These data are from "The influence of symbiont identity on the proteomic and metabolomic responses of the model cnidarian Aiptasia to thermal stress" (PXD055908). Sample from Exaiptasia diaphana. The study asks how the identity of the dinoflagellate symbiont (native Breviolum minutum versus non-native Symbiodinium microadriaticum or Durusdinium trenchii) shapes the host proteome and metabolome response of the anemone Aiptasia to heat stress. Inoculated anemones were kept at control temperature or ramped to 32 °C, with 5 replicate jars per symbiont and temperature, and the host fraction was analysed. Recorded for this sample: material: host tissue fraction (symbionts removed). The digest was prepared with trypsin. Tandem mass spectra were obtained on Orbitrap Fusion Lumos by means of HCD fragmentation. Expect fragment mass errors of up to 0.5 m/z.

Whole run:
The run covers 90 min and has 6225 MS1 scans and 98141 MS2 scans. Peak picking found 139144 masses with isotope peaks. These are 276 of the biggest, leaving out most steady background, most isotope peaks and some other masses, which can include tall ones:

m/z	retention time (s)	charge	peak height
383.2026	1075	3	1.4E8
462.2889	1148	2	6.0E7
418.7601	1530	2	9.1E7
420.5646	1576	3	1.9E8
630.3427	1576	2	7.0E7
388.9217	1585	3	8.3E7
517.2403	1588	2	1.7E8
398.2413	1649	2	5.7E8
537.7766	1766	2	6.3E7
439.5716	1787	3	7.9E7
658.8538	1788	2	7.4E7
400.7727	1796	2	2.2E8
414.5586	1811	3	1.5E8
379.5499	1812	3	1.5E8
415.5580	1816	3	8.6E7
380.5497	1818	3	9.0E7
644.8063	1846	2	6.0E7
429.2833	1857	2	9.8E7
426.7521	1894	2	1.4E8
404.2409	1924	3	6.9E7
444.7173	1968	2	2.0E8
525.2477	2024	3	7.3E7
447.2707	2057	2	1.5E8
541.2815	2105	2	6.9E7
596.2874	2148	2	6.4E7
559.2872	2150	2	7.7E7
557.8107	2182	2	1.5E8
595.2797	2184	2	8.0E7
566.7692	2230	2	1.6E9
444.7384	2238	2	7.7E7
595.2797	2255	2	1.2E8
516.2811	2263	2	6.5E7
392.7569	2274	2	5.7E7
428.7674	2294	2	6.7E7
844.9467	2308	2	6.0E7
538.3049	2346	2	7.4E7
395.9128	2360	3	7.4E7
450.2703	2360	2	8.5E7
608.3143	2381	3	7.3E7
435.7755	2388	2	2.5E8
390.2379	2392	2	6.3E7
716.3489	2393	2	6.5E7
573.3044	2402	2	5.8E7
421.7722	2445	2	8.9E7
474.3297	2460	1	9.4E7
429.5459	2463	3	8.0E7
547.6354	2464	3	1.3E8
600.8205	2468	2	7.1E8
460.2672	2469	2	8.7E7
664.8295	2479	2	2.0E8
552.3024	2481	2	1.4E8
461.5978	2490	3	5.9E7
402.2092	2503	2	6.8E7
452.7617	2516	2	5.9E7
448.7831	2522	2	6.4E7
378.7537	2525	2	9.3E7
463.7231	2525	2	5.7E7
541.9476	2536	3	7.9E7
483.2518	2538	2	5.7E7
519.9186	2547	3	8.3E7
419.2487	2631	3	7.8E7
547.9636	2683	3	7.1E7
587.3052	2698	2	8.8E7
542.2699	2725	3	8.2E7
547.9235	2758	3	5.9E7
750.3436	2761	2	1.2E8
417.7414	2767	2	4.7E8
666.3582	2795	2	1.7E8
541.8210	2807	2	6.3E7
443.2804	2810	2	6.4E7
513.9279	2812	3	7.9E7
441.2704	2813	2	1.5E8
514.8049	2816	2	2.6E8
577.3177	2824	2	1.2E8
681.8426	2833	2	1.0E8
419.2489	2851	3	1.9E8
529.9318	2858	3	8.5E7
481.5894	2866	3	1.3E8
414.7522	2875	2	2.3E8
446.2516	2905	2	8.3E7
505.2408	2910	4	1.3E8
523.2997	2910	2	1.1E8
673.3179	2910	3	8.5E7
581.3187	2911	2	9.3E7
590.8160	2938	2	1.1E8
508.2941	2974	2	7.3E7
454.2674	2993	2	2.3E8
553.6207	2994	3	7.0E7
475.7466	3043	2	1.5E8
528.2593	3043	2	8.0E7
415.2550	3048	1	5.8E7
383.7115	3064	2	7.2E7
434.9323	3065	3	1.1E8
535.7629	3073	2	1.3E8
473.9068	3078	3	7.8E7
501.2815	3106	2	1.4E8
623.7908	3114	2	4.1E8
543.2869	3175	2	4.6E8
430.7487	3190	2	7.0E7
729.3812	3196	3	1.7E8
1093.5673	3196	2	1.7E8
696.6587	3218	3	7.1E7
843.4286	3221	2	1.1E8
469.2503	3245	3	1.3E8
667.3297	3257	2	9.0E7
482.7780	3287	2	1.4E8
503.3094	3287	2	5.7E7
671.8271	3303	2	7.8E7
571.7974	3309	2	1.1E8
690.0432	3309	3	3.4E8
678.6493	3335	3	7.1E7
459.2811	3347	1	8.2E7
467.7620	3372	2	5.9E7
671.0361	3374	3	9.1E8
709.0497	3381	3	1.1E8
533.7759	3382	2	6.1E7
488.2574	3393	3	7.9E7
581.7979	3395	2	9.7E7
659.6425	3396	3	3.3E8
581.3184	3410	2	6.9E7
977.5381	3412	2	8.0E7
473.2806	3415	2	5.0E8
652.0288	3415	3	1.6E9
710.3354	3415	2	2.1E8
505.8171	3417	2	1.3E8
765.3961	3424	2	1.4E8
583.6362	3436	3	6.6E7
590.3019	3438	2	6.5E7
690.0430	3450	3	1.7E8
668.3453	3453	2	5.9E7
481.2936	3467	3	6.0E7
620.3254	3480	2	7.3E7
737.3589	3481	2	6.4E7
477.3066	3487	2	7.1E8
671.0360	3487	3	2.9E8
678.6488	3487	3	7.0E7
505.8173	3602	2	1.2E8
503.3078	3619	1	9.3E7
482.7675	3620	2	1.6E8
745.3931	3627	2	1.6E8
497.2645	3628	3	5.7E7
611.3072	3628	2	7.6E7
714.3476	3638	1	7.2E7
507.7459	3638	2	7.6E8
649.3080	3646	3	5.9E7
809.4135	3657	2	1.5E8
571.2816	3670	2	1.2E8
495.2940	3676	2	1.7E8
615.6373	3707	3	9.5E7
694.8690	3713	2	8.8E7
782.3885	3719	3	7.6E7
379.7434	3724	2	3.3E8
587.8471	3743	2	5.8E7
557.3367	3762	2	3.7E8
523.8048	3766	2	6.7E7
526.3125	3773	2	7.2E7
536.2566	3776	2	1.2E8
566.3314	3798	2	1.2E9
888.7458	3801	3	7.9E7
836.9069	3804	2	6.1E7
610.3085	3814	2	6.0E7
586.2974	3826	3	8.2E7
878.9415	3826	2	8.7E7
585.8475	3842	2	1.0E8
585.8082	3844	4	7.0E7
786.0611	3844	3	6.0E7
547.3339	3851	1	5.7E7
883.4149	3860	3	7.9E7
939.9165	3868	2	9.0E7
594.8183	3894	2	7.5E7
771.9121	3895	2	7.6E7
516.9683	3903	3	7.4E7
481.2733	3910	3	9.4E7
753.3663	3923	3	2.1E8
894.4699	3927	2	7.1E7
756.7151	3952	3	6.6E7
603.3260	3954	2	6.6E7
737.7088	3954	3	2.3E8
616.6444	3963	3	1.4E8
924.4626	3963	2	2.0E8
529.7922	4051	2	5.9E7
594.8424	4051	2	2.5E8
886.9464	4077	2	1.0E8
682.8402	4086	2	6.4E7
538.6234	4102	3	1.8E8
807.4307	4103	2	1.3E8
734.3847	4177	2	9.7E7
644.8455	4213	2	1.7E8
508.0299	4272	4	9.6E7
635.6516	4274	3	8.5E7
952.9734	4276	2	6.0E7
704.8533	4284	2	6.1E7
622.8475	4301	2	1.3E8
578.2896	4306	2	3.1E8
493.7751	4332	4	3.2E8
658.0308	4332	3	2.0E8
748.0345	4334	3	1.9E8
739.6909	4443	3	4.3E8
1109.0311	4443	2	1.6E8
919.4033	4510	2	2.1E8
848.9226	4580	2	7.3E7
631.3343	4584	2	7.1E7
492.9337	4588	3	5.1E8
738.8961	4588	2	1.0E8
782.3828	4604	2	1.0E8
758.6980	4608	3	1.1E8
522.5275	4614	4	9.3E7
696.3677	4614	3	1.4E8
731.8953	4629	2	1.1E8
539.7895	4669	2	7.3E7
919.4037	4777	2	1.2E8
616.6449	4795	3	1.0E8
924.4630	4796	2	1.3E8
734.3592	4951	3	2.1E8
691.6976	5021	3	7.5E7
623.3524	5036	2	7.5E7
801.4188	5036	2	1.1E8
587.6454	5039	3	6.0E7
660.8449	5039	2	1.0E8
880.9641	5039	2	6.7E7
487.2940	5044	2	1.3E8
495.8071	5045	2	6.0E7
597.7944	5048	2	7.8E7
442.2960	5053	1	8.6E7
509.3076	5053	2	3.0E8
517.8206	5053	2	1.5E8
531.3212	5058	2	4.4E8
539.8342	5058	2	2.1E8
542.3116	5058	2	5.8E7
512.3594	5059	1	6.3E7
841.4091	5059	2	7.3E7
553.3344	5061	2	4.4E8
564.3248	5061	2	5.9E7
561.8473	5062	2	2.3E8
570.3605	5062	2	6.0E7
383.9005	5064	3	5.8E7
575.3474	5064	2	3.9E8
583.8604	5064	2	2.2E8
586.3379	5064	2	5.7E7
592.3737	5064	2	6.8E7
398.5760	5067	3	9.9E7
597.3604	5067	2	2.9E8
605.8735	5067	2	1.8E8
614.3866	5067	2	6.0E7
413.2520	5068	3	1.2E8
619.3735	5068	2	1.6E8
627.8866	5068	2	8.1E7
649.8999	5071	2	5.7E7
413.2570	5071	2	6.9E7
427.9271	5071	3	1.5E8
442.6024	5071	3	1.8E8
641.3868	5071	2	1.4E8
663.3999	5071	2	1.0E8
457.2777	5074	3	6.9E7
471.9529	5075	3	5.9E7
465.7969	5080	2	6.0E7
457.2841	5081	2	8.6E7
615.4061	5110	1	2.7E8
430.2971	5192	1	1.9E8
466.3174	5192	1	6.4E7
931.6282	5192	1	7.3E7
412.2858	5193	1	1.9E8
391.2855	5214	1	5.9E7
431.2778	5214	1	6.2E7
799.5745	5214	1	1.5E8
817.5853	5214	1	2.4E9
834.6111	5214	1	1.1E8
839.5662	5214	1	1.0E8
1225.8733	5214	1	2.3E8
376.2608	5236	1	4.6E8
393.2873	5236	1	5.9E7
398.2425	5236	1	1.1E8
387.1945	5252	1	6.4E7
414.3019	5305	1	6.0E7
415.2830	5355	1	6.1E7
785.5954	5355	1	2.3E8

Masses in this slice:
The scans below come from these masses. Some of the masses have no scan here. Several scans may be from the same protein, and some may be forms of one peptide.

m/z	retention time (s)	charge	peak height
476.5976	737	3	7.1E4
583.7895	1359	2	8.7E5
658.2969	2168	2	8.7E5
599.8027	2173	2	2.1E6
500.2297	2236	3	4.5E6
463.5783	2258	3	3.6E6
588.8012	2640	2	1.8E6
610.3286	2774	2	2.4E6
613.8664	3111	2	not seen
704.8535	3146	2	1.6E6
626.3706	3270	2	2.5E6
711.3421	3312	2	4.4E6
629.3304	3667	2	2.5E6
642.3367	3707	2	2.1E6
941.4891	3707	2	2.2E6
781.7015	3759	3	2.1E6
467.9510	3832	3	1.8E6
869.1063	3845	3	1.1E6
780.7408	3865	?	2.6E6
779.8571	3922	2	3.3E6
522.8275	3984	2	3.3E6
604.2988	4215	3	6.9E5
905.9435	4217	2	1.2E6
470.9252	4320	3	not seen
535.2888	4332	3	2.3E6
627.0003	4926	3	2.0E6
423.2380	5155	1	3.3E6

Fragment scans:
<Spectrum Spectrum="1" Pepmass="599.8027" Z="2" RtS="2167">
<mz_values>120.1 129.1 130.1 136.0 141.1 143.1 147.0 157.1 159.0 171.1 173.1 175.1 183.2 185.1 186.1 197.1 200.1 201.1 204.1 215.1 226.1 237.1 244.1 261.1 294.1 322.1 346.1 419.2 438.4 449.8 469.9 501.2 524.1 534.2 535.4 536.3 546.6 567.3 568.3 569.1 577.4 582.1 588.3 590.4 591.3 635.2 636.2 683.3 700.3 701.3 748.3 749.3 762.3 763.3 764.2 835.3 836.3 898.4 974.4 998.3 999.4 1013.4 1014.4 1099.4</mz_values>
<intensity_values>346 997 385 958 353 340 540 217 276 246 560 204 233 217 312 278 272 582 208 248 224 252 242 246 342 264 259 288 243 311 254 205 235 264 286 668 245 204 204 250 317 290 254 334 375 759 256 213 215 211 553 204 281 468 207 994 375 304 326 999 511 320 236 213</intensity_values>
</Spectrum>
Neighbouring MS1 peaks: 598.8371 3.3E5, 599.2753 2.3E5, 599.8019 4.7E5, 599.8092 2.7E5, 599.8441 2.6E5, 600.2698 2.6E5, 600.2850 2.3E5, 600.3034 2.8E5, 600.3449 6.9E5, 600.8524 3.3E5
Putative peptide: VTYSLTDSAGGK
P(correct): 99%
Protein: Uncharacterized protein (A0A913X7I8)
Fragment annotation:
mz,ion
147.0,y1
204.1,y2
261.1,y3
419.2,y5
534.2,y6
635.2,y7
748.3,y8
835.3,y9
998.3,y10
1099.4,y11
201.1,b2
129.1,y1-H2O
186.1,y2-H2O
346.1,b3-H2O
762.3,b7-H2O
173.1,a2
590.4,prec-H2O(2+)
136.0,imm(Y)
636.2,y7 13C
749.3,y8 13C
836.3,y9 13C
999.4,y10 13C

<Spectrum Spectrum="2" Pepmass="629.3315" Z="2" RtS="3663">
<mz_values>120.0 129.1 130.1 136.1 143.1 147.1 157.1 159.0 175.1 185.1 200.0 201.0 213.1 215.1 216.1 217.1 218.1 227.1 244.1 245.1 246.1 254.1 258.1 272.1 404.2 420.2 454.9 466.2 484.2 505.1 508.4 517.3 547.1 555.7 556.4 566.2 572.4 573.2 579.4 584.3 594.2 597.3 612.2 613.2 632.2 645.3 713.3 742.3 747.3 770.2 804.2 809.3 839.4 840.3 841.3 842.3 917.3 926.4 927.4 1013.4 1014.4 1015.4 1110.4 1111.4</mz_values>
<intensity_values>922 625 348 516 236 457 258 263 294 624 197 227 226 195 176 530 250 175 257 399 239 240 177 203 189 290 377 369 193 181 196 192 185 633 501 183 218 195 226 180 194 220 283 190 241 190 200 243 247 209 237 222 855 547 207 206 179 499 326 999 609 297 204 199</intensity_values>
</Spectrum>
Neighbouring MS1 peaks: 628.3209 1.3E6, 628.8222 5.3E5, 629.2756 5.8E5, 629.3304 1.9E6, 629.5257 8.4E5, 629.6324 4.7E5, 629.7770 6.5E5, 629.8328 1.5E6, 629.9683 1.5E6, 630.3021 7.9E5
Putative peptide: FPSSPYIGYVK
P(correct): 99%
Protein: Uncharacterized protein (A0A913X7I8)
Fragment annotation:
mz,ion
147.1,y1
246.1,y2
466.2,y4
579.4,y5
742.3,y6
839.4,y7
420.2,y7(2+)
926.4,y8
1013.4,y9
1110.4,y10
555.7,y10(2+)
245.1,b2
129.1,y1-H2O
227.1,b2-H2O
217.1,a2
136.1,imm(Y)
840.3,y7 13C
927.4,y8 13C
1014.4,y9 13C

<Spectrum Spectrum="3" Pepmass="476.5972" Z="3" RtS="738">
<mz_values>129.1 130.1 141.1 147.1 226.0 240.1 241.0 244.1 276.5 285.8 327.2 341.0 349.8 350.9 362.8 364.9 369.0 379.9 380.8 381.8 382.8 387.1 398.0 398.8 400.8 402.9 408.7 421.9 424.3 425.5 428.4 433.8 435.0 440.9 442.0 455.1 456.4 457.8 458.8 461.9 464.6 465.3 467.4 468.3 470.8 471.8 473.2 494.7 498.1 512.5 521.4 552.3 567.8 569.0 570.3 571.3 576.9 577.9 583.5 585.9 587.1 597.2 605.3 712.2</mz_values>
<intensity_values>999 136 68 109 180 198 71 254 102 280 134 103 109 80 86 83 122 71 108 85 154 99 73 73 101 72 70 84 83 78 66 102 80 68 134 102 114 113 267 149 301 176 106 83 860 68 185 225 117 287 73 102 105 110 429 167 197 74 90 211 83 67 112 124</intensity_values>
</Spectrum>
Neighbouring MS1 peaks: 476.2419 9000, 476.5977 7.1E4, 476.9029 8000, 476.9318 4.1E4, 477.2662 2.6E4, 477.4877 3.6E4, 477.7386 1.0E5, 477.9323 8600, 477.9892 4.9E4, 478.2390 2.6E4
Putative peptide: EKEEVDKPTKPK
P(correct): 99%
Protein: Protein dpy-30 homolog (A0A913WP53)
Fragment annotation:
mz,ion
147.1,y1
244.1,y2
473.2,y4
570.3,y5
349.8,y6(2+)
521.4,y9(2+)
585.9,y10(2+)
387.1,b3
129.1,y1-H2O
552.3,y5-H2O
240.1,b2-H2O
498.1,b4-H2O
597.2,b5-H2O
470.8,prec-H2O(3+)
571.3,y5 13C

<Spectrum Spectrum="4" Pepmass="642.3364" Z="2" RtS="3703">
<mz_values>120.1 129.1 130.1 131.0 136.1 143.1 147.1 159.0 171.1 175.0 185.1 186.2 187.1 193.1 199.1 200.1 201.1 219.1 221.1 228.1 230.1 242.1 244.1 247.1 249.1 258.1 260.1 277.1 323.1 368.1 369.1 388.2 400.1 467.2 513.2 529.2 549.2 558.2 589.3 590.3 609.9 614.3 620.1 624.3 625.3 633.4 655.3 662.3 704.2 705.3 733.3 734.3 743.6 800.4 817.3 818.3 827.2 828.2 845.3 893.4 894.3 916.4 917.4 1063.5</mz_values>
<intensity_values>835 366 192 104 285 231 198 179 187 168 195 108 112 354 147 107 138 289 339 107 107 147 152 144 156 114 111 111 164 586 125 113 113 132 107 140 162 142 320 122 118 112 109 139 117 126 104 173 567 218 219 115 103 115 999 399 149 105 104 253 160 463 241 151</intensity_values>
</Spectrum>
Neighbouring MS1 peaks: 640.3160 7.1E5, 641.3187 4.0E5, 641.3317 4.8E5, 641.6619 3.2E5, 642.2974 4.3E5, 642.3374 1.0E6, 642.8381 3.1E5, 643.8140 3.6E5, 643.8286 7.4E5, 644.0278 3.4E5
Putative peptide: GYFVIDSNGAIK
P(correct): 99%
Protein: Uncharacterized protein (A0A913X7I8)
Fragment annotation:
mz,ion
147.1,y1
260.1,y2
388.2,y4
589.3,y6
704.2,y7
817.3,y8
916.4,y9
1063.5,y10
221.1,b2
368.1,b3
467.2,b4
129.1,y1-H2O
242.1,y2-H2O
193.1,a2
633.4,prec-H2O(2+)
120.1,imm(F)
136.1,imm(Y)
369.1,b3 13C
590.3,y6 13C
705.3,y7 13C
818.3,y8 13C
917.4,y9 13C

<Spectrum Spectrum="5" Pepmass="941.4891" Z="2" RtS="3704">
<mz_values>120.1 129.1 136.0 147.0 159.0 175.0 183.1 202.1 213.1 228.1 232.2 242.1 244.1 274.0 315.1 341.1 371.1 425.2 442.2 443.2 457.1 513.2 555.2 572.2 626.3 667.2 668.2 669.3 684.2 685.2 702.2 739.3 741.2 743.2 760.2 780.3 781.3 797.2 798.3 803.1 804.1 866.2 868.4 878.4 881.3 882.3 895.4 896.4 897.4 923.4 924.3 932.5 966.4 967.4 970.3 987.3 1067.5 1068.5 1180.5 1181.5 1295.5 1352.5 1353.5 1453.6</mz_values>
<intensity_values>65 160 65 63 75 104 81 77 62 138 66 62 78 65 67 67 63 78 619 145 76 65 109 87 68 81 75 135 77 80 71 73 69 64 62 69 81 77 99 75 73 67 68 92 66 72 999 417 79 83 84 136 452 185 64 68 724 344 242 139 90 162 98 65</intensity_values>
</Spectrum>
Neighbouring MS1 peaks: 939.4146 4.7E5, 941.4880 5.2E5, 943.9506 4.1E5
Putative peptide: LNSNTGDITAPENIPLGR
P(correct): 99%
Protein: Uncharacterized protein (A0A913X7I8)
Fragment annotation:
mz,ion
175.0,y1
232.2,y2
442.2,y4
555.2,y5
669.3,y6
798.3,y7
895.4,y8
966.4,y9
1067.5,y10
1180.5,y11
1295.5,y12
1352.5,y13
1453.6,y14
228.1,b2
315.1,b3
702.2,b7
987.3,b10
425.2,y4-NH3
780.3,y7-H2O
781.3,y7-NH3
878.4,y8-NH3
513.2,b5-NH3
684.2,b7-H2O
685.2,b7-NH3
797.2,b8-H2O
970.3,b10-NH3
932.5,prec-H2O(2+)
443.2,y4 13C
896.4,y8 13C
967.4,y9 13C
1068.5,y10 13C
1181.5,y11 13C
1353.5,y13 13C

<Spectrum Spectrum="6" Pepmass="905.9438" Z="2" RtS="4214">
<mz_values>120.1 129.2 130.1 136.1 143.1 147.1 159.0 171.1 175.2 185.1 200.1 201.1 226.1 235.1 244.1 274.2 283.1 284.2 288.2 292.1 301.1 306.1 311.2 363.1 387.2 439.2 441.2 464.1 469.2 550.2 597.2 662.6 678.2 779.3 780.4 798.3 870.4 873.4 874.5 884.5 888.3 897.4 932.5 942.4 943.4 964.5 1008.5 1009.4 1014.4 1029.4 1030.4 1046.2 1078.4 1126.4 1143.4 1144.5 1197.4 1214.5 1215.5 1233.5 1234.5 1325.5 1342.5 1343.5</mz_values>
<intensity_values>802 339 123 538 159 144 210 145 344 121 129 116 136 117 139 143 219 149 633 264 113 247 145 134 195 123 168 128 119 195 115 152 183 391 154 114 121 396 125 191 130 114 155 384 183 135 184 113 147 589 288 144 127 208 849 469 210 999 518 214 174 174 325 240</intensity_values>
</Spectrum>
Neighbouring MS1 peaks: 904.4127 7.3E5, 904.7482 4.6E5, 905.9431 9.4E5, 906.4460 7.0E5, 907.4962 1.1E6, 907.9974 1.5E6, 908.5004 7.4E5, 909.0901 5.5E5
Putative peptide: ASFYQANSYTQYLVR
P(correct): 99%
Protein: Uncharacterized protein (A0A913X7I8)
Fragment annotation:
mz,ion
175.2,y1
274.2,y2
387.2,y3
550.2,y4
678.2,y5
779.3,y6
942.4,y7
1029.4,y8
1143.4,y9
1214.5,y10
1342.5,y11
870.4,y14(2+)
159.0,b2
306.1,b3
469.2,b4
597.2,b5
1126.4,y9-NH3
1014.4,b9-H2O
1233.5,a11
120.1,imm(F)
136.1,imm(Y)
780.4,y6 13C
943.4,y7 13C
1030.4,y8 13C
1144.5,y9 13C
1215.5,y10 13C
1343.5,y11 13C

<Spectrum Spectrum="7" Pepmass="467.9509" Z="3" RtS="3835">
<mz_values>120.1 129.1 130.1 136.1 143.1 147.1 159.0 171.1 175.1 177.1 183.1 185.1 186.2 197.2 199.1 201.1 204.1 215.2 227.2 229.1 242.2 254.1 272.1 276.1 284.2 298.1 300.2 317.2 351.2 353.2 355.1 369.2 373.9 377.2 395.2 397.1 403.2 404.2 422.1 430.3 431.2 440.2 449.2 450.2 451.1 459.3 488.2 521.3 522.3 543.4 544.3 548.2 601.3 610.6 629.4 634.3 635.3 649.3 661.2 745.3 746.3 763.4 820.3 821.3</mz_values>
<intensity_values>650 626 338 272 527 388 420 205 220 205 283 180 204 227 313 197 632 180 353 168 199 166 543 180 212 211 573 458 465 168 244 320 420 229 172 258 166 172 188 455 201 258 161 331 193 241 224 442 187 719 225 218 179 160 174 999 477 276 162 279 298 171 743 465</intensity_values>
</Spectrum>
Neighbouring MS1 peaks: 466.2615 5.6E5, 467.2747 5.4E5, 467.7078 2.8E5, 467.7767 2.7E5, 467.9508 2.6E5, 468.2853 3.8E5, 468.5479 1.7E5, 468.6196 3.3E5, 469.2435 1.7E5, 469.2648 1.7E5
Putative peptide: YKVEEPILLLGK
P(correct): 99%
Protein: Small ribosomal subunit protein uS9 (A0A913XP49)
Fragment annotation:
mz,ion
147.1,y1
204.1,y2
317.2,y3
159.0,y3(2+)
430.3,y4
543.4,y5
272.1,y5(2+)
377.2,y7(2+)
649.3,b5
746.3,b6
373.9,b6(2+)
129.1,y1-H2O
136.1,imm(Y)
544.3,y5 13C

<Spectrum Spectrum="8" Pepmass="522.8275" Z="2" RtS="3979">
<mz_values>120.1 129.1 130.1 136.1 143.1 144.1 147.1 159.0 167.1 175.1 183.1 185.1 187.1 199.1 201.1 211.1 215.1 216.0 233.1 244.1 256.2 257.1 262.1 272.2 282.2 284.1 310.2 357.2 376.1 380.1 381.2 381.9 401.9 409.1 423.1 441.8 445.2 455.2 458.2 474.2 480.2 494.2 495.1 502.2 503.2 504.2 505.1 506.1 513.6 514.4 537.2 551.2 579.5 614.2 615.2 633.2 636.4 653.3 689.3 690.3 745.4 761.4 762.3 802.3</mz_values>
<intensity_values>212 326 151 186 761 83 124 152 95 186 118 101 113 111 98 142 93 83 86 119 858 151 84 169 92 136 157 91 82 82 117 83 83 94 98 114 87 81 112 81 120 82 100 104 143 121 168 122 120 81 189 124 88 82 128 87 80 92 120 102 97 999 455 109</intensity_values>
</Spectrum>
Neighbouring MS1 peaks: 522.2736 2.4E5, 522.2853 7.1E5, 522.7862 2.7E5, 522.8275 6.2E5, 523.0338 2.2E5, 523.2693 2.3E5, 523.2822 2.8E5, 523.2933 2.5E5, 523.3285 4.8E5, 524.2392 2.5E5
Putative peptide: (cam)-LIPLAYGIK
P(correct): 60%
Protein: Elongation factor 1-beta (A0A913X6E9), if the peptide is right
Fragment annotation:
mz,ion
147.1,y1
480.2,y4
551.2,y5
761.4,y7
284.1,b2
381.2,b3
494.2,b4
129.1,y1-H2O
143.1,a1
256.2,a2
136.1,imm(Y)
762.3,y7 13C

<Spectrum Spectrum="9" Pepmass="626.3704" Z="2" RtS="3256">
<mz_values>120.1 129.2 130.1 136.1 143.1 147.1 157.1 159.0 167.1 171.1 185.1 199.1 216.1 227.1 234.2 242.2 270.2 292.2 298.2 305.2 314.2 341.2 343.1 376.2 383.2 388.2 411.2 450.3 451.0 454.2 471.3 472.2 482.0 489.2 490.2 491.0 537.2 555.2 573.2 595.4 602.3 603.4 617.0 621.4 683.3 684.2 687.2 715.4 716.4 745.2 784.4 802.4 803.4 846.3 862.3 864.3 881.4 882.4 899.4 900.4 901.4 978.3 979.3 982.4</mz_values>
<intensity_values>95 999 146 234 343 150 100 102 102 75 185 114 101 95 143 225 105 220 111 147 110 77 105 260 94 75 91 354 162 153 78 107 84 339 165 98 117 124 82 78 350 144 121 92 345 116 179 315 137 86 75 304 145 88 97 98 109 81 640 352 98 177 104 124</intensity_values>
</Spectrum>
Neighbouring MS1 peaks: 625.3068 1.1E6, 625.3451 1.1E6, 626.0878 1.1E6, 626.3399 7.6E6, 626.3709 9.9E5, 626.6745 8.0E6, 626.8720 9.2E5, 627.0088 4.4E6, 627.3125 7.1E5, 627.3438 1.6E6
Putative peptide: IGVLATENLPPK
P(correct): 90%
Protein: Uncharacterized protein (A0A913X7I8)
Fragment annotation:
mz,ion
147.1,y1
341.2,y3
982.4,y9
171.1,b2
270.2,b3
383.2,b4
555.2,b6
129.2,y1-H2O
227.1,y2-NH3
537.2,b6-H2O
143.1,a2
242.2,a3
454.2,y4 or b5

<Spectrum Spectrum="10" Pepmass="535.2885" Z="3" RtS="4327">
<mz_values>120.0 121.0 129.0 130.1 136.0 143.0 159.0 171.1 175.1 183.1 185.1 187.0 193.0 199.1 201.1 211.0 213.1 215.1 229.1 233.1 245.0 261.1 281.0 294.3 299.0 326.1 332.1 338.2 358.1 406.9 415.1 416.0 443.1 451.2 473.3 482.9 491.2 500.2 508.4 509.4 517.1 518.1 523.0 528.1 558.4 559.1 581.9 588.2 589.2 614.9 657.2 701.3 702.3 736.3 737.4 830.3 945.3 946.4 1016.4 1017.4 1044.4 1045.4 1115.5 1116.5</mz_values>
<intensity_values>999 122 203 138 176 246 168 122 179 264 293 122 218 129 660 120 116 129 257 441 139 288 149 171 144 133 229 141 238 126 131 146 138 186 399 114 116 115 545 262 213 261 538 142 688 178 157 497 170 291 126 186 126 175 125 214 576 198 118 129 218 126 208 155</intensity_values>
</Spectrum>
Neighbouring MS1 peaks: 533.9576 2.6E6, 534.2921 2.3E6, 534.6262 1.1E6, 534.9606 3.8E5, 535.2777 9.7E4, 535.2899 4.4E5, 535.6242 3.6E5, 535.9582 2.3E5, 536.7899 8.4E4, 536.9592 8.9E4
Putative peptide: EVFLAVDEIHIYR
P(correct): 99%
Protein: Uncharacterized protein (A0A913X7I8)
Fragment annotation:
mz,ion
175.1,y1
338.2,y2
451.2,y3
588.2,y4
701.3,y5
830.3,y6
945.3,y7
473.3,y7(2+)
1044.4,y8
523.0,y8(2+)
1115.5,y9
558.4,y9(2+)
614.9,y10(2+)
229.1,b2
1016.4,b9
508.4,b9(2+)
211.0,b2-H2O
358.1,b3-H2O
201.1,a2
120.0,imm(F)
136.0,imm(Y)
589.2,y4 13C
946.4,y7 13C
1045.4,y8 13C
1116.5,y9 13C

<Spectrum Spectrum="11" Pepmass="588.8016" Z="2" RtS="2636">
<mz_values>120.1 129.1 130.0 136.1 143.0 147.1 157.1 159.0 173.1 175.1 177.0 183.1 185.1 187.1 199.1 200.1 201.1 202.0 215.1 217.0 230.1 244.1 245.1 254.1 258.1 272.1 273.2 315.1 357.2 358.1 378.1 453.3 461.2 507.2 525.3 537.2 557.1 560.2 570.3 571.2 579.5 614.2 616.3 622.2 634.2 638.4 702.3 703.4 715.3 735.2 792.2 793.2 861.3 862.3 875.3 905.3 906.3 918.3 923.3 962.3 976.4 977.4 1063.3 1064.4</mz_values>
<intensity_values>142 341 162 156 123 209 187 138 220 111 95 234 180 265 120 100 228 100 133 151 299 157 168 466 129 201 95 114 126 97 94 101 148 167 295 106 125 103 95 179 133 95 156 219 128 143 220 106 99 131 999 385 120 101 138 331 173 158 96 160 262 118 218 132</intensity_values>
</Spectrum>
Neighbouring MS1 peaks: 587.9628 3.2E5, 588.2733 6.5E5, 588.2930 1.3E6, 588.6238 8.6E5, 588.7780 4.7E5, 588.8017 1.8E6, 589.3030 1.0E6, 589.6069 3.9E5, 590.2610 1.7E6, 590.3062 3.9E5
Putative peptide: LSAIGIDEC(cam)AK
P(correct): 99%
Protein: Uncharacterized protein (A0A913X7I8)
Fragment annotation:
mz,ion
147.1,y1
378.1,y3
507.2,y4
622.2,y5
735.2,y6
792.2,y7
905.3,y8
453.3,y8(2+)
976.4,y9
1063.3,y10
201.1,b2
272.1,b3
129.1,y1-H2O
183.1,b2-H2O
254.1,b3-H2O
537.2,b6-H2O
173.1,a2
244.1,a3
357.2,a4
793.2,y7 13C
906.3,y8 13C
977.4,y9 13C
1064.4,y10 13C

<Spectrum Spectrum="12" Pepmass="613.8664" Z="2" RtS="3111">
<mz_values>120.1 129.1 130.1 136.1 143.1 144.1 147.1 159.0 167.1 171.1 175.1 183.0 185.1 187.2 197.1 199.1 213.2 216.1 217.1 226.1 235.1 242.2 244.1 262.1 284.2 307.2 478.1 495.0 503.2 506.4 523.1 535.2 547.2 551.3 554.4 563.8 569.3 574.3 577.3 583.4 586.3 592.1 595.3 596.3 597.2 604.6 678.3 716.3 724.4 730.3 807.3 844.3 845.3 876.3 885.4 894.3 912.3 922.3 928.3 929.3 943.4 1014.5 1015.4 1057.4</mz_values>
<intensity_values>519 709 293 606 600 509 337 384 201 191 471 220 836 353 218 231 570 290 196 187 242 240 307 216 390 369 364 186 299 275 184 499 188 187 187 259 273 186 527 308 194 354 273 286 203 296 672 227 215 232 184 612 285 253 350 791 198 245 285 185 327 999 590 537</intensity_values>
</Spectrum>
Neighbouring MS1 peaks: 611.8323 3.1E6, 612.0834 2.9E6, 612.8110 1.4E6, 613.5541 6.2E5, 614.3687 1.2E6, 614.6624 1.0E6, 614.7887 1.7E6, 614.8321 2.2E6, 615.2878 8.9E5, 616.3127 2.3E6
Putative peptide: IVAVNNINLTR
P(correct): 99%
Protein: PDZ domain-containing protein (A0A913X4Y3)
Fragment annotation:
mz,ion
175.1,y1
503.2,y4
730.3,y6
844.3,y7
943.4,y8
1014.5,y9
213.2,b2
284.2,b3
724.4,b7
185.1,a2
845.3,y7 13C
1015.4,y9 13C

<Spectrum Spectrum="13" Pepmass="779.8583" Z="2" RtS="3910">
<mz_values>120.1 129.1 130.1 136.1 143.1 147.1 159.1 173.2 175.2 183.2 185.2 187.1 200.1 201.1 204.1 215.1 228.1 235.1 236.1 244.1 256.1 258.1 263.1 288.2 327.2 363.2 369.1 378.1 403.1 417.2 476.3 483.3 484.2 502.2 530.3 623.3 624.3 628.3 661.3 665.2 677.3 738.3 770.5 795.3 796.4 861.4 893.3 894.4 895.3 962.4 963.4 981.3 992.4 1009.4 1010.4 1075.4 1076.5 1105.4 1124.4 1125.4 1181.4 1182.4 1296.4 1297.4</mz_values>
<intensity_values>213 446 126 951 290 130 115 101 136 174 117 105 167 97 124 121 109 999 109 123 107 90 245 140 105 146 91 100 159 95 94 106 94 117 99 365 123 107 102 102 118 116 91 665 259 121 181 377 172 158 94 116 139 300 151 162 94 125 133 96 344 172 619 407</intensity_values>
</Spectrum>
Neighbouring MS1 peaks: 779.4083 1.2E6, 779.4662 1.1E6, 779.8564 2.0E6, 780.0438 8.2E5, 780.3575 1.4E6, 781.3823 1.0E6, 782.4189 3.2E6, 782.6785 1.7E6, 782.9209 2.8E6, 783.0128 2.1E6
Putative peptide: YVDGDDVGDFITSR
P(correct): 99%
Protein: Uncharacterized protein (A0A913X7I8)
Fragment annotation:
mz,ion
175.2,y1
363.2,y3
476.3,y4
623.3,y5
738.3,y6
795.3,y7
894.4,y8
1009.4,y9
1124.4,y10
1181.4,y11
1296.4,y12
263.1,b2
378.1,b3
665.2,b6
244.1,y2-H2O
992.4,y9-NH3
417.2,b4-H2O
235.1,a2
120.1,imm(F)
624.3,y5 13C
796.4,y7 13C
895.3,y8 13C
1010.4,y9 13C
1125.4,y10 13C
1182.4,y11 13C

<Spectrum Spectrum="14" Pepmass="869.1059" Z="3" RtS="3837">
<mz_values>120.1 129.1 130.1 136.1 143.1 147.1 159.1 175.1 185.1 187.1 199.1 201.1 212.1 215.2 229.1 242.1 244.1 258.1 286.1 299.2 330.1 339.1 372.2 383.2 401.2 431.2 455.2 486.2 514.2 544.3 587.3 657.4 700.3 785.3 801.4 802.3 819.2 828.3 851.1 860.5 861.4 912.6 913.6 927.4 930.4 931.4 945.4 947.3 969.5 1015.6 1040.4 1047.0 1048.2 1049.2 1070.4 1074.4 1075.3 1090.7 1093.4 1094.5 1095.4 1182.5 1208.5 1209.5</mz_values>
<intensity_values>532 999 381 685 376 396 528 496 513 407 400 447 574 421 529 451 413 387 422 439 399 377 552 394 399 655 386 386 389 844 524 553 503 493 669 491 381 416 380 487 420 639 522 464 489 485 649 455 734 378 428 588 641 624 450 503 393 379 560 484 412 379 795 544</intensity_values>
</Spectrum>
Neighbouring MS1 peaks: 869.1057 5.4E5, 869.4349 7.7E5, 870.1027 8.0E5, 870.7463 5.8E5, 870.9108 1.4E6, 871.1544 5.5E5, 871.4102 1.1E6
Putative peptide: VDPNSGVISTGAEGIDYETITNPKK
P(correct): 99%
Protein: Uncharacterized protein (A0A913X7I8)
Fragment annotation:
mz,ion
147.1,y1
372.2,y3
486.2,y4
587.3,y5
700.3,y6
801.4,y7
930.4,y8
1093.4,y9
1208.5,y10
912.6,y17(2+)
1047.0,y20(2+)
1090.7,y21(2+)
136.1,imm(Y)
1094.5,y9 13C
1209.5,y10 13C

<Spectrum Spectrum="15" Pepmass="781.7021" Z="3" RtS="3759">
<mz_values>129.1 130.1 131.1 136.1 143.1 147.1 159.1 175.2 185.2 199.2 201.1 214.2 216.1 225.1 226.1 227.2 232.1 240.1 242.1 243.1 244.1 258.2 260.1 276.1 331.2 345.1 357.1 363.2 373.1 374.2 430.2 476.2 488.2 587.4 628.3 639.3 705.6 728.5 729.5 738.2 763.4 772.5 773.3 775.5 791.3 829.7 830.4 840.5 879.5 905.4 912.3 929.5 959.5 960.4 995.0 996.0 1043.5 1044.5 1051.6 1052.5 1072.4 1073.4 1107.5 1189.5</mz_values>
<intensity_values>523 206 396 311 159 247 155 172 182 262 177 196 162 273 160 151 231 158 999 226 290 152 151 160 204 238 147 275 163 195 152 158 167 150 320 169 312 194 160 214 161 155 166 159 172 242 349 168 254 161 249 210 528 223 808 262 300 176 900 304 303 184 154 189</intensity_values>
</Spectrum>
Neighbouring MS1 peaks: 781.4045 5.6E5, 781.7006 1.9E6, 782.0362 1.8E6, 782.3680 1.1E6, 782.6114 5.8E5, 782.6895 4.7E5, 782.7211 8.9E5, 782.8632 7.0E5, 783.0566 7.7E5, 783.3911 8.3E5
Putative peptide: LQIAC(cam)VVEDDKC(cam)GSEYLSEK
P(correct): 99%
Protein: Elongation factor 1-beta (A0A913X6E9)
Fragment annotation:
mz,ion
147.1,y1
276.1,y2
363.2,y3
476.2,y4
639.3,y5
912.3,y8
1072.4,y9
829.7,y14(2+)
879.5,y15(2+)
959.5,y16(2+)
995.0,y17(2+)
1051.6,y18(2+)
242.1,b2
129.1,y1-H2O
258.2,y2-H2O
345.1,y3-H2O
225.1,b2-NH3
214.2,a2
136.1,imm(Y)
1073.4,y9 13C

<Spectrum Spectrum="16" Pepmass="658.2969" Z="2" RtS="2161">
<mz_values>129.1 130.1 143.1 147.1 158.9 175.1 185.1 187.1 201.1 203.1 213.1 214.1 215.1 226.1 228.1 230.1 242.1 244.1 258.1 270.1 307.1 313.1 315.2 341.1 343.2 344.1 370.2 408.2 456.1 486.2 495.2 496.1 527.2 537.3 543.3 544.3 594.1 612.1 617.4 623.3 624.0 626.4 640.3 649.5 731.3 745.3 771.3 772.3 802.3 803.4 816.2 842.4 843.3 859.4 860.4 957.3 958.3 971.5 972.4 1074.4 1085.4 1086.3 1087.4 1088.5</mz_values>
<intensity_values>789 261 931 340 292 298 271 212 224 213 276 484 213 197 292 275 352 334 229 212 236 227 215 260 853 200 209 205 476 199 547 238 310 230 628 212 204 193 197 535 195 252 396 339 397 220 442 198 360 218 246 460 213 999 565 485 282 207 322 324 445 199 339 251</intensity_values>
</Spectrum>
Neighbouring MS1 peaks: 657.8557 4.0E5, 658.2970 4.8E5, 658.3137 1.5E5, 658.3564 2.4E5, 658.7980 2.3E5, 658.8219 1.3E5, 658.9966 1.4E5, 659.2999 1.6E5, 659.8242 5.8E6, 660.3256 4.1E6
Putative peptide: ETGADALYSTC(cam)K
P(correct): 99%
Protein: Uncharacterized protein (A0A913X7I8)
Fragment annotation:
mz,ion
147.1,y1
307.1,y2
408.2,y3
495.2,y4
771.3,y6
842.4,y7
957.3,y8
1085.4,y10
543.3,y10(2+)
129.1,y1-H2O
213.1,b2-H2O
270.1,b3-H2O
341.1,b4-H2O
456.1,b5-H2O
527.2,b6-H2O
640.3,b7-H2O
203.1,a2
649.5,prec-H2O(2+)
496.1,y4 13C
772.3,y6 13C
843.3,y7 13C
958.3,y8 13C
1086.3,y10 13C

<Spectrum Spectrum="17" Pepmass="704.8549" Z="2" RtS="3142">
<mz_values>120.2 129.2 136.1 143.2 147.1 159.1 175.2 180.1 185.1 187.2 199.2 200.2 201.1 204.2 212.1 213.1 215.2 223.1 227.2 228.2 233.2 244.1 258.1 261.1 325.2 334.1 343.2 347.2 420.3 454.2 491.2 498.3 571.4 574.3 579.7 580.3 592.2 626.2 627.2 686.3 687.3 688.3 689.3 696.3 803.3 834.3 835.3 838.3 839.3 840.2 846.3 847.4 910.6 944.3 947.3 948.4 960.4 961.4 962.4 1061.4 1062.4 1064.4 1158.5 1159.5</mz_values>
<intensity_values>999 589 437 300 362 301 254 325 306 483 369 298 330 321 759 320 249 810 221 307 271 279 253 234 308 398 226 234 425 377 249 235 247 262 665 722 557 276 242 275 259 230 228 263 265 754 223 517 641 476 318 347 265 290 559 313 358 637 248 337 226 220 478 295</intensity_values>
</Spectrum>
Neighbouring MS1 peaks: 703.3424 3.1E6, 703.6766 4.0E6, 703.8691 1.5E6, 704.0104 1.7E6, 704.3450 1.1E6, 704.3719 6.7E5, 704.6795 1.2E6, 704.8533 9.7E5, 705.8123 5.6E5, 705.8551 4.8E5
Putative peptide: SYPNIEITATDGK
P(correct): 99%
Protein: Uncharacterized protein (A0A913X7I8)
Fragment annotation:
mz,ion
147.1,y1
204.2,y2
420.3,y4
491.2,y5
592.2,y6
834.3,y8
947.3,y9
1061.4,y10
1158.5,y11
579.7,y11(2+)
574.3,y6-H2O
233.2,b2-H2O
686.3,b6-H2O
223.1,a2
136.1,imm(Y)
835.3,y8 13C
948.4,y9 13C
1062.4,y10 13C
1159.5,y11 13C

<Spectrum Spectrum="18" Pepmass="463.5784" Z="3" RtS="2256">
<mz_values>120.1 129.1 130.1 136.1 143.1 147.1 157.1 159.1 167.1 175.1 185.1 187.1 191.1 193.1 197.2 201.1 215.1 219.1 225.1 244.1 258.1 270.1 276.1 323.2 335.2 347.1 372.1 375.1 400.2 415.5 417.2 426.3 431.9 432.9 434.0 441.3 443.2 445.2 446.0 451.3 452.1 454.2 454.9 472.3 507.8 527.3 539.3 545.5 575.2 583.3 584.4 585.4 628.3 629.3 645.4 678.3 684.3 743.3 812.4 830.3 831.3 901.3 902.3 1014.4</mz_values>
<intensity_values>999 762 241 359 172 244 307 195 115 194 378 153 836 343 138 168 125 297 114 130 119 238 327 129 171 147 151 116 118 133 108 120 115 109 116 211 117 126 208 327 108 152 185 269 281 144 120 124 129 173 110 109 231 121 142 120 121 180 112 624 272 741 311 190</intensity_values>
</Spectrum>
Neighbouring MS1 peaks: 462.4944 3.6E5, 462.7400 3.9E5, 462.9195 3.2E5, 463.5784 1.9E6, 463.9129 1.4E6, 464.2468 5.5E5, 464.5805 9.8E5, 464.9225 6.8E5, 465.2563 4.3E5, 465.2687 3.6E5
Putative peptide: AFGVIASDGVHSTK
P(correct): 99%
Protein: Uncharacterized protein (A0A913X7I8)
Fragment annotation:
mz,ion
147.1,y1
335.2,y3
472.3,y4
628.3,y6
743.3,y7
830.3,y8
901.3,y9
451.3,y9(2+)
1014.4,y10
507.8,y10(2+)
219.1,b2
276.1,b3
375.1,b4
129.1,y1-H2O
201.1,b2-H2O
258.1,b3-H2O
191.1,a2
347.1,a4
120.1,imm(F)
629.3,y6 13C
831.3,y8 13C
902.3,y9 13C

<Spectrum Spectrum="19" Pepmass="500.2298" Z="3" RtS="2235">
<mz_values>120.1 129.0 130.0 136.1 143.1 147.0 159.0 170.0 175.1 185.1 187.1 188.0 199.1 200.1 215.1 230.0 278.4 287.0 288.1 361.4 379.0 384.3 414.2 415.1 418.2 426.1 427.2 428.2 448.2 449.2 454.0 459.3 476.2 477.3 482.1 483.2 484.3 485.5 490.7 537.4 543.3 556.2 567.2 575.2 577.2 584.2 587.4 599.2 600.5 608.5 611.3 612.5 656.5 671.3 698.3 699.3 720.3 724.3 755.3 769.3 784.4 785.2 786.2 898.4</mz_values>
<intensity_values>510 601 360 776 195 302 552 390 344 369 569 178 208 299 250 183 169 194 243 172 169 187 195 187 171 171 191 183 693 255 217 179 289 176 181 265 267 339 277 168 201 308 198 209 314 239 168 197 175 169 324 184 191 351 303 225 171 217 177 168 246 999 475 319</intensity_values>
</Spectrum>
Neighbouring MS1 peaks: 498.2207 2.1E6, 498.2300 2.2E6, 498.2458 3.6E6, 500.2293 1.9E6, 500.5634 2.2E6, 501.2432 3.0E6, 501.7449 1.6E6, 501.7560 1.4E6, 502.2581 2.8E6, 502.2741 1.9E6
Putative peptide: WYNHISSYGSER
P(correct): 99%
Protein: Elongation factor 1-beta (A0A913X6E9)
Fragment annotation:
mz,ion
175.1,y1
448.2,y4
611.3,y5
698.3,y6
785.2,y7
898.4,y8
575.2,y10(2+)
584.2,b4-NH3
136.1,imm(Y)
159.0,imm(W)
449.2,y4 13C
786.2,y7 13C

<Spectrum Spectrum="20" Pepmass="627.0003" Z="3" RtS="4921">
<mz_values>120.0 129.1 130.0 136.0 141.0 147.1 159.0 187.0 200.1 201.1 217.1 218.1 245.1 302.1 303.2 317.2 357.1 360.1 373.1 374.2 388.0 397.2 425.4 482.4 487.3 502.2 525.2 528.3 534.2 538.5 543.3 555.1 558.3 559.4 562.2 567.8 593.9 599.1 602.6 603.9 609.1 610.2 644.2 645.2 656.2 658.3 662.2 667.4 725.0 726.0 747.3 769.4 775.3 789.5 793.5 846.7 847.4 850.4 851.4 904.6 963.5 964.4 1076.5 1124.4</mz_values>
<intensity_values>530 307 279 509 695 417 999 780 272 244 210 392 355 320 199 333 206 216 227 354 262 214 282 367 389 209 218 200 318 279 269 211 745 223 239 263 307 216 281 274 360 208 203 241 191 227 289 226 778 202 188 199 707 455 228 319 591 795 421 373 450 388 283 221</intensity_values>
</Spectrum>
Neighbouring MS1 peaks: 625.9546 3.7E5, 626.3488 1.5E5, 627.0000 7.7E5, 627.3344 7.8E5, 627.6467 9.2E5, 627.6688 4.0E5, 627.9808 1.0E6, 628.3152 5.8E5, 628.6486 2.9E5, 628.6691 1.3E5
Putative peptide: ADDEDEQLLGHLLIVAK
P(correct): 99%
Protein: HIT domain-containing protein (A0A913Y323)
Fragment annotation:
mz,ion
147.1,y1
218.1,y2
317.2,y3
543.3,y5
793.5,y7
850.4,y8
963.5,y9
482.4,y9(2+)
667.4,y12(2+)
725.0,y13(2+)
789.5,y14(2+)
847.4,y15(2+)
904.6,y16(2+)
187.0,b2
302.1,b3
129.1,y1-H2O
200.1,y2-H2O
159.0,a2
851.4,y8 13C

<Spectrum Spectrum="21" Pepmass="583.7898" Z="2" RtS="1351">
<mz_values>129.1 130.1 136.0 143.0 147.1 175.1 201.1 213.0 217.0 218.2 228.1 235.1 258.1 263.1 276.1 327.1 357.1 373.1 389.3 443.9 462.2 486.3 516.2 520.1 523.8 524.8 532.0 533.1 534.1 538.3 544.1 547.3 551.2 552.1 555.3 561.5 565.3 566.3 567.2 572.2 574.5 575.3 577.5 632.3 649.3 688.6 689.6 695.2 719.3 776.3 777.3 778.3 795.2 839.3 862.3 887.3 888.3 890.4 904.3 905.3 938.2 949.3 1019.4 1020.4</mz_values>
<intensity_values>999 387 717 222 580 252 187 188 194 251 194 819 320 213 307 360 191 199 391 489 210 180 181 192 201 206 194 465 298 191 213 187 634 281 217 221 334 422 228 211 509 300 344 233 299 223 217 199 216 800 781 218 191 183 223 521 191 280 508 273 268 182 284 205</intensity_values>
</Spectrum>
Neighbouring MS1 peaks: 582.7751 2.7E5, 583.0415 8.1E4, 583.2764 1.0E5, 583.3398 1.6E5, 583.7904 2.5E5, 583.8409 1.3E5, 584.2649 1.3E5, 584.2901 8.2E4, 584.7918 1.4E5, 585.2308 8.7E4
Putative peptide: VYQGSVAEDAK
P(correct): 99%
Protein: Uncharacterized protein (A0A913X7I8)
Fragment annotation:
mz,ion
147.1,y1
218.2,y2
462.2,y4
533.1,y5
632.3,y6
719.3,y7
776.3,y8
904.3,y9
263.1,b2
949.3,b9
129.1,y1-H2O
201.1,y2-NH3
516.2,y5-NH3
373.1,b3-H2O
235.1,a2
574.5,prec-H2O(2+)
136.0,imm(Y)
905.3,y9 13C

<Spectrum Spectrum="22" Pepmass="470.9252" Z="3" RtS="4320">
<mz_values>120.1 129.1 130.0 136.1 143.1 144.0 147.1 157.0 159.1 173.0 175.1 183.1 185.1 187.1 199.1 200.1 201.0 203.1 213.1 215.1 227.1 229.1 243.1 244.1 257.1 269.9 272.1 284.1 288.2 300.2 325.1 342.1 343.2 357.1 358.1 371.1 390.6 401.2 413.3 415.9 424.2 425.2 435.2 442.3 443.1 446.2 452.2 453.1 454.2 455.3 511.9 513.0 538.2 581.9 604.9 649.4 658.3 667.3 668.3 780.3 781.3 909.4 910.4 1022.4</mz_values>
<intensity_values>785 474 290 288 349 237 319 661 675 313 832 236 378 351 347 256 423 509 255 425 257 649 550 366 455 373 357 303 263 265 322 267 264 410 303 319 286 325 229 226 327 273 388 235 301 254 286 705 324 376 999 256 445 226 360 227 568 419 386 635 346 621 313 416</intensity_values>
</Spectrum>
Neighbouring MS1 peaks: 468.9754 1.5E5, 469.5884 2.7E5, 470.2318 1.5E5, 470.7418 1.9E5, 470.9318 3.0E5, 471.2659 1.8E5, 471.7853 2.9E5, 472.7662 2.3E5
Putative peptide: SDSVLELEHLLR
P(correct): 99%
Protein: Ankyrin repeat protein (A0A913Y9P7)
Fragment annotation:
mz,ion
175.1,y1
288.2,y2
401.2,y3
538.2,y4
667.3,y5
780.3,y6
390.6,y6(2+)
909.4,y7
455.3,y7(2+)
1022.4,y8
511.9,y8(2+)
604.9,y10(2+)
203.1,b2
157.0,y1-H2O
446.2,y7-H2O(2+)
781.3,y6 13C
910.4,y7 13C

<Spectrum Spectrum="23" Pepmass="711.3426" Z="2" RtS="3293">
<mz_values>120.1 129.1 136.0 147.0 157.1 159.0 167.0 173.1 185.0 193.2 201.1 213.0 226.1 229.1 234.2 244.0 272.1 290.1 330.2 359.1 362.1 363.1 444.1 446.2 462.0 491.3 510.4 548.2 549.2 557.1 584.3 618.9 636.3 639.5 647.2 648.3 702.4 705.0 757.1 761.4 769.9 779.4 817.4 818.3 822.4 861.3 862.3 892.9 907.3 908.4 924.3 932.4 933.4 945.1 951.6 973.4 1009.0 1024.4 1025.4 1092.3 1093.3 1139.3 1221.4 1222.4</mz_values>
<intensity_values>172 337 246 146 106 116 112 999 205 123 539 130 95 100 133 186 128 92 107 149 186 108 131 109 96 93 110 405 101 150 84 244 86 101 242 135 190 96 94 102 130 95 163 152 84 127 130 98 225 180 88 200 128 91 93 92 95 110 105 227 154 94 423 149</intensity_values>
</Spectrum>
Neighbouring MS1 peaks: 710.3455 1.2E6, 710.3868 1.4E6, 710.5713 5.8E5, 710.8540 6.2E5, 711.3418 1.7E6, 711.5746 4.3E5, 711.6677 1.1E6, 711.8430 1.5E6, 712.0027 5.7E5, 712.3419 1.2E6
Putative peptide: TVEC(cam)DGLVWGASK
P(correct): 99%
Protein: Elongation factor 1-beta (A0A913X6E9)
Fragment annotation:
mz,ion
147.0,y1
234.2,y2
362.1,y4
548.2,y5
647.2,y6
817.4,y8
932.4,y9
1092.3,y10
1221.4,y11
201.1,b2
330.2,b3
129.1,y1-H2O
173.1,a2
702.4,prec-H2O(2+)
159.0,imm(W)
549.2,y5 13C
648.3,y6 13C
933.4,y9 13C
1093.3,y10 13C
1222.4,y11 13C

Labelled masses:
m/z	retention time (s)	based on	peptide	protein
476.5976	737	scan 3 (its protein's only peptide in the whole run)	EKEEVDKPTKPK	Protein dpy-30 homolog (A0A913WP53) (rests on one peptide)
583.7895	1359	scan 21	VYQGSVAEDAK	Uncharacterized protein (A0A913X7I8)
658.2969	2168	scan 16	ETGADALYSTC(cam)K	Uncharacterized protein (A0A913X7I8)
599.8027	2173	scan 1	VTYSLTDSAGGK	Uncharacterized protein (A0A913X7I8)
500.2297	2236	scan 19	WYNHISSYGSER	Elongation factor 1-beta (A0A913X6E9)
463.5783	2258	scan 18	AFGVIASDGVHSTK	Uncharacterized protein (A0A913X7I8)
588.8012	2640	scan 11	LSAIGIDEC(cam)AK	Uncharacterized protein (A0A913X7I8)
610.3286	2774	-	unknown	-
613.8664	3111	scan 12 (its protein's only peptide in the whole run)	IVAVNNINLTR	PDZ domain-containing protein (A0A913X4Y3) (rests on one peptide)
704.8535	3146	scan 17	SYPNIEITATDGK	Uncharacterized protein (A0A913X7I8)
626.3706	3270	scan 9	IGVLATENLPPK	Uncharacterized protein (A0A913X7I8)
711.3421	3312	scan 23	TVEC(cam)DGLVWGASK	Elongation factor 1-beta (A0A913X6E9)
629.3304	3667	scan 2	FPSSPYIGYVK	Uncharacterized protein (A0A913X7I8)
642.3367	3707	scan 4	GYFVIDSNGAIK	Uncharacterized protein (A0A913X7I8)
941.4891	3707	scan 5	LNSNTGDITAPENIPLGR	Uncharacterized protein (A0A913X7I8)
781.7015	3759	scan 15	LQIAC(cam)VVEDDKC(cam)GSEYLSEK	Elongation factor 1-beta (A0A913X6E9)
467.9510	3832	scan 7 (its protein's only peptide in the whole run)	YKVEEPILLLGK	Small ribosomal subunit protein uS9 (A0A913XP49) (rests on one peptide)
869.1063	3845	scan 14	VDPNSGVISTGAEGIDYETITNPKK	Uncharacterized protein (A0A913X7I8)
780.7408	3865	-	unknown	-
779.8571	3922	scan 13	YVDGDDVGDFITSR	Uncharacterized protein (A0A913X7I8)
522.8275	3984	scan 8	(cam)-LIPLAYGIK (uncertain)	Elongation factor 1-beta (A0A913X6E9), if the peptide is right
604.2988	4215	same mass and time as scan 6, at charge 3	ASFYQANSYTQYLVR	Uncharacterized protein (A0A913X7I8)
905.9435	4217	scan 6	ASFYQANSYTQYLVR	Uncharacterized protein (A0A913X7I8)
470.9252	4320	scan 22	SDSVLELEHLLR	Ankyrin repeat protein (A0A913Y9P7)
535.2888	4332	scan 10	EVFLAVDEIHIYR	Uncharacterized protein (A0A913X7I8)
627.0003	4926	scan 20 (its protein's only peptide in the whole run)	ADDEDEQLLGHLLIVAK	HIT domain-containing protein (A0A913Y323) (rests on one peptide)
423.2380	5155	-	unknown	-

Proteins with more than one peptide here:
- Scans 1, 2, 4, 5, 6, 9, 10, 11, 13, 14, 16, 17, 18 and 21: 14 peptides of Uncharacterized protein (A0A913X7I8). These scans cover residues 2508-2532, 2542-2553, 2676-2686, 2746-2758, 2822-2833, 2848-2861, 2878-2888, 2916-2927, 3280-3291, 3361-3378, 3500-3510, 3844-3858, 4285-4298 and 4305-4317 of its 4367 residues.
- Scans 15, 19 and 23: 3 peptides of Elongation factor 1-beta (A0A913X6E9). These scans cover residues 55-66, 165-177 and 188-207 of its 226 residues. Scan 8 may belong here too.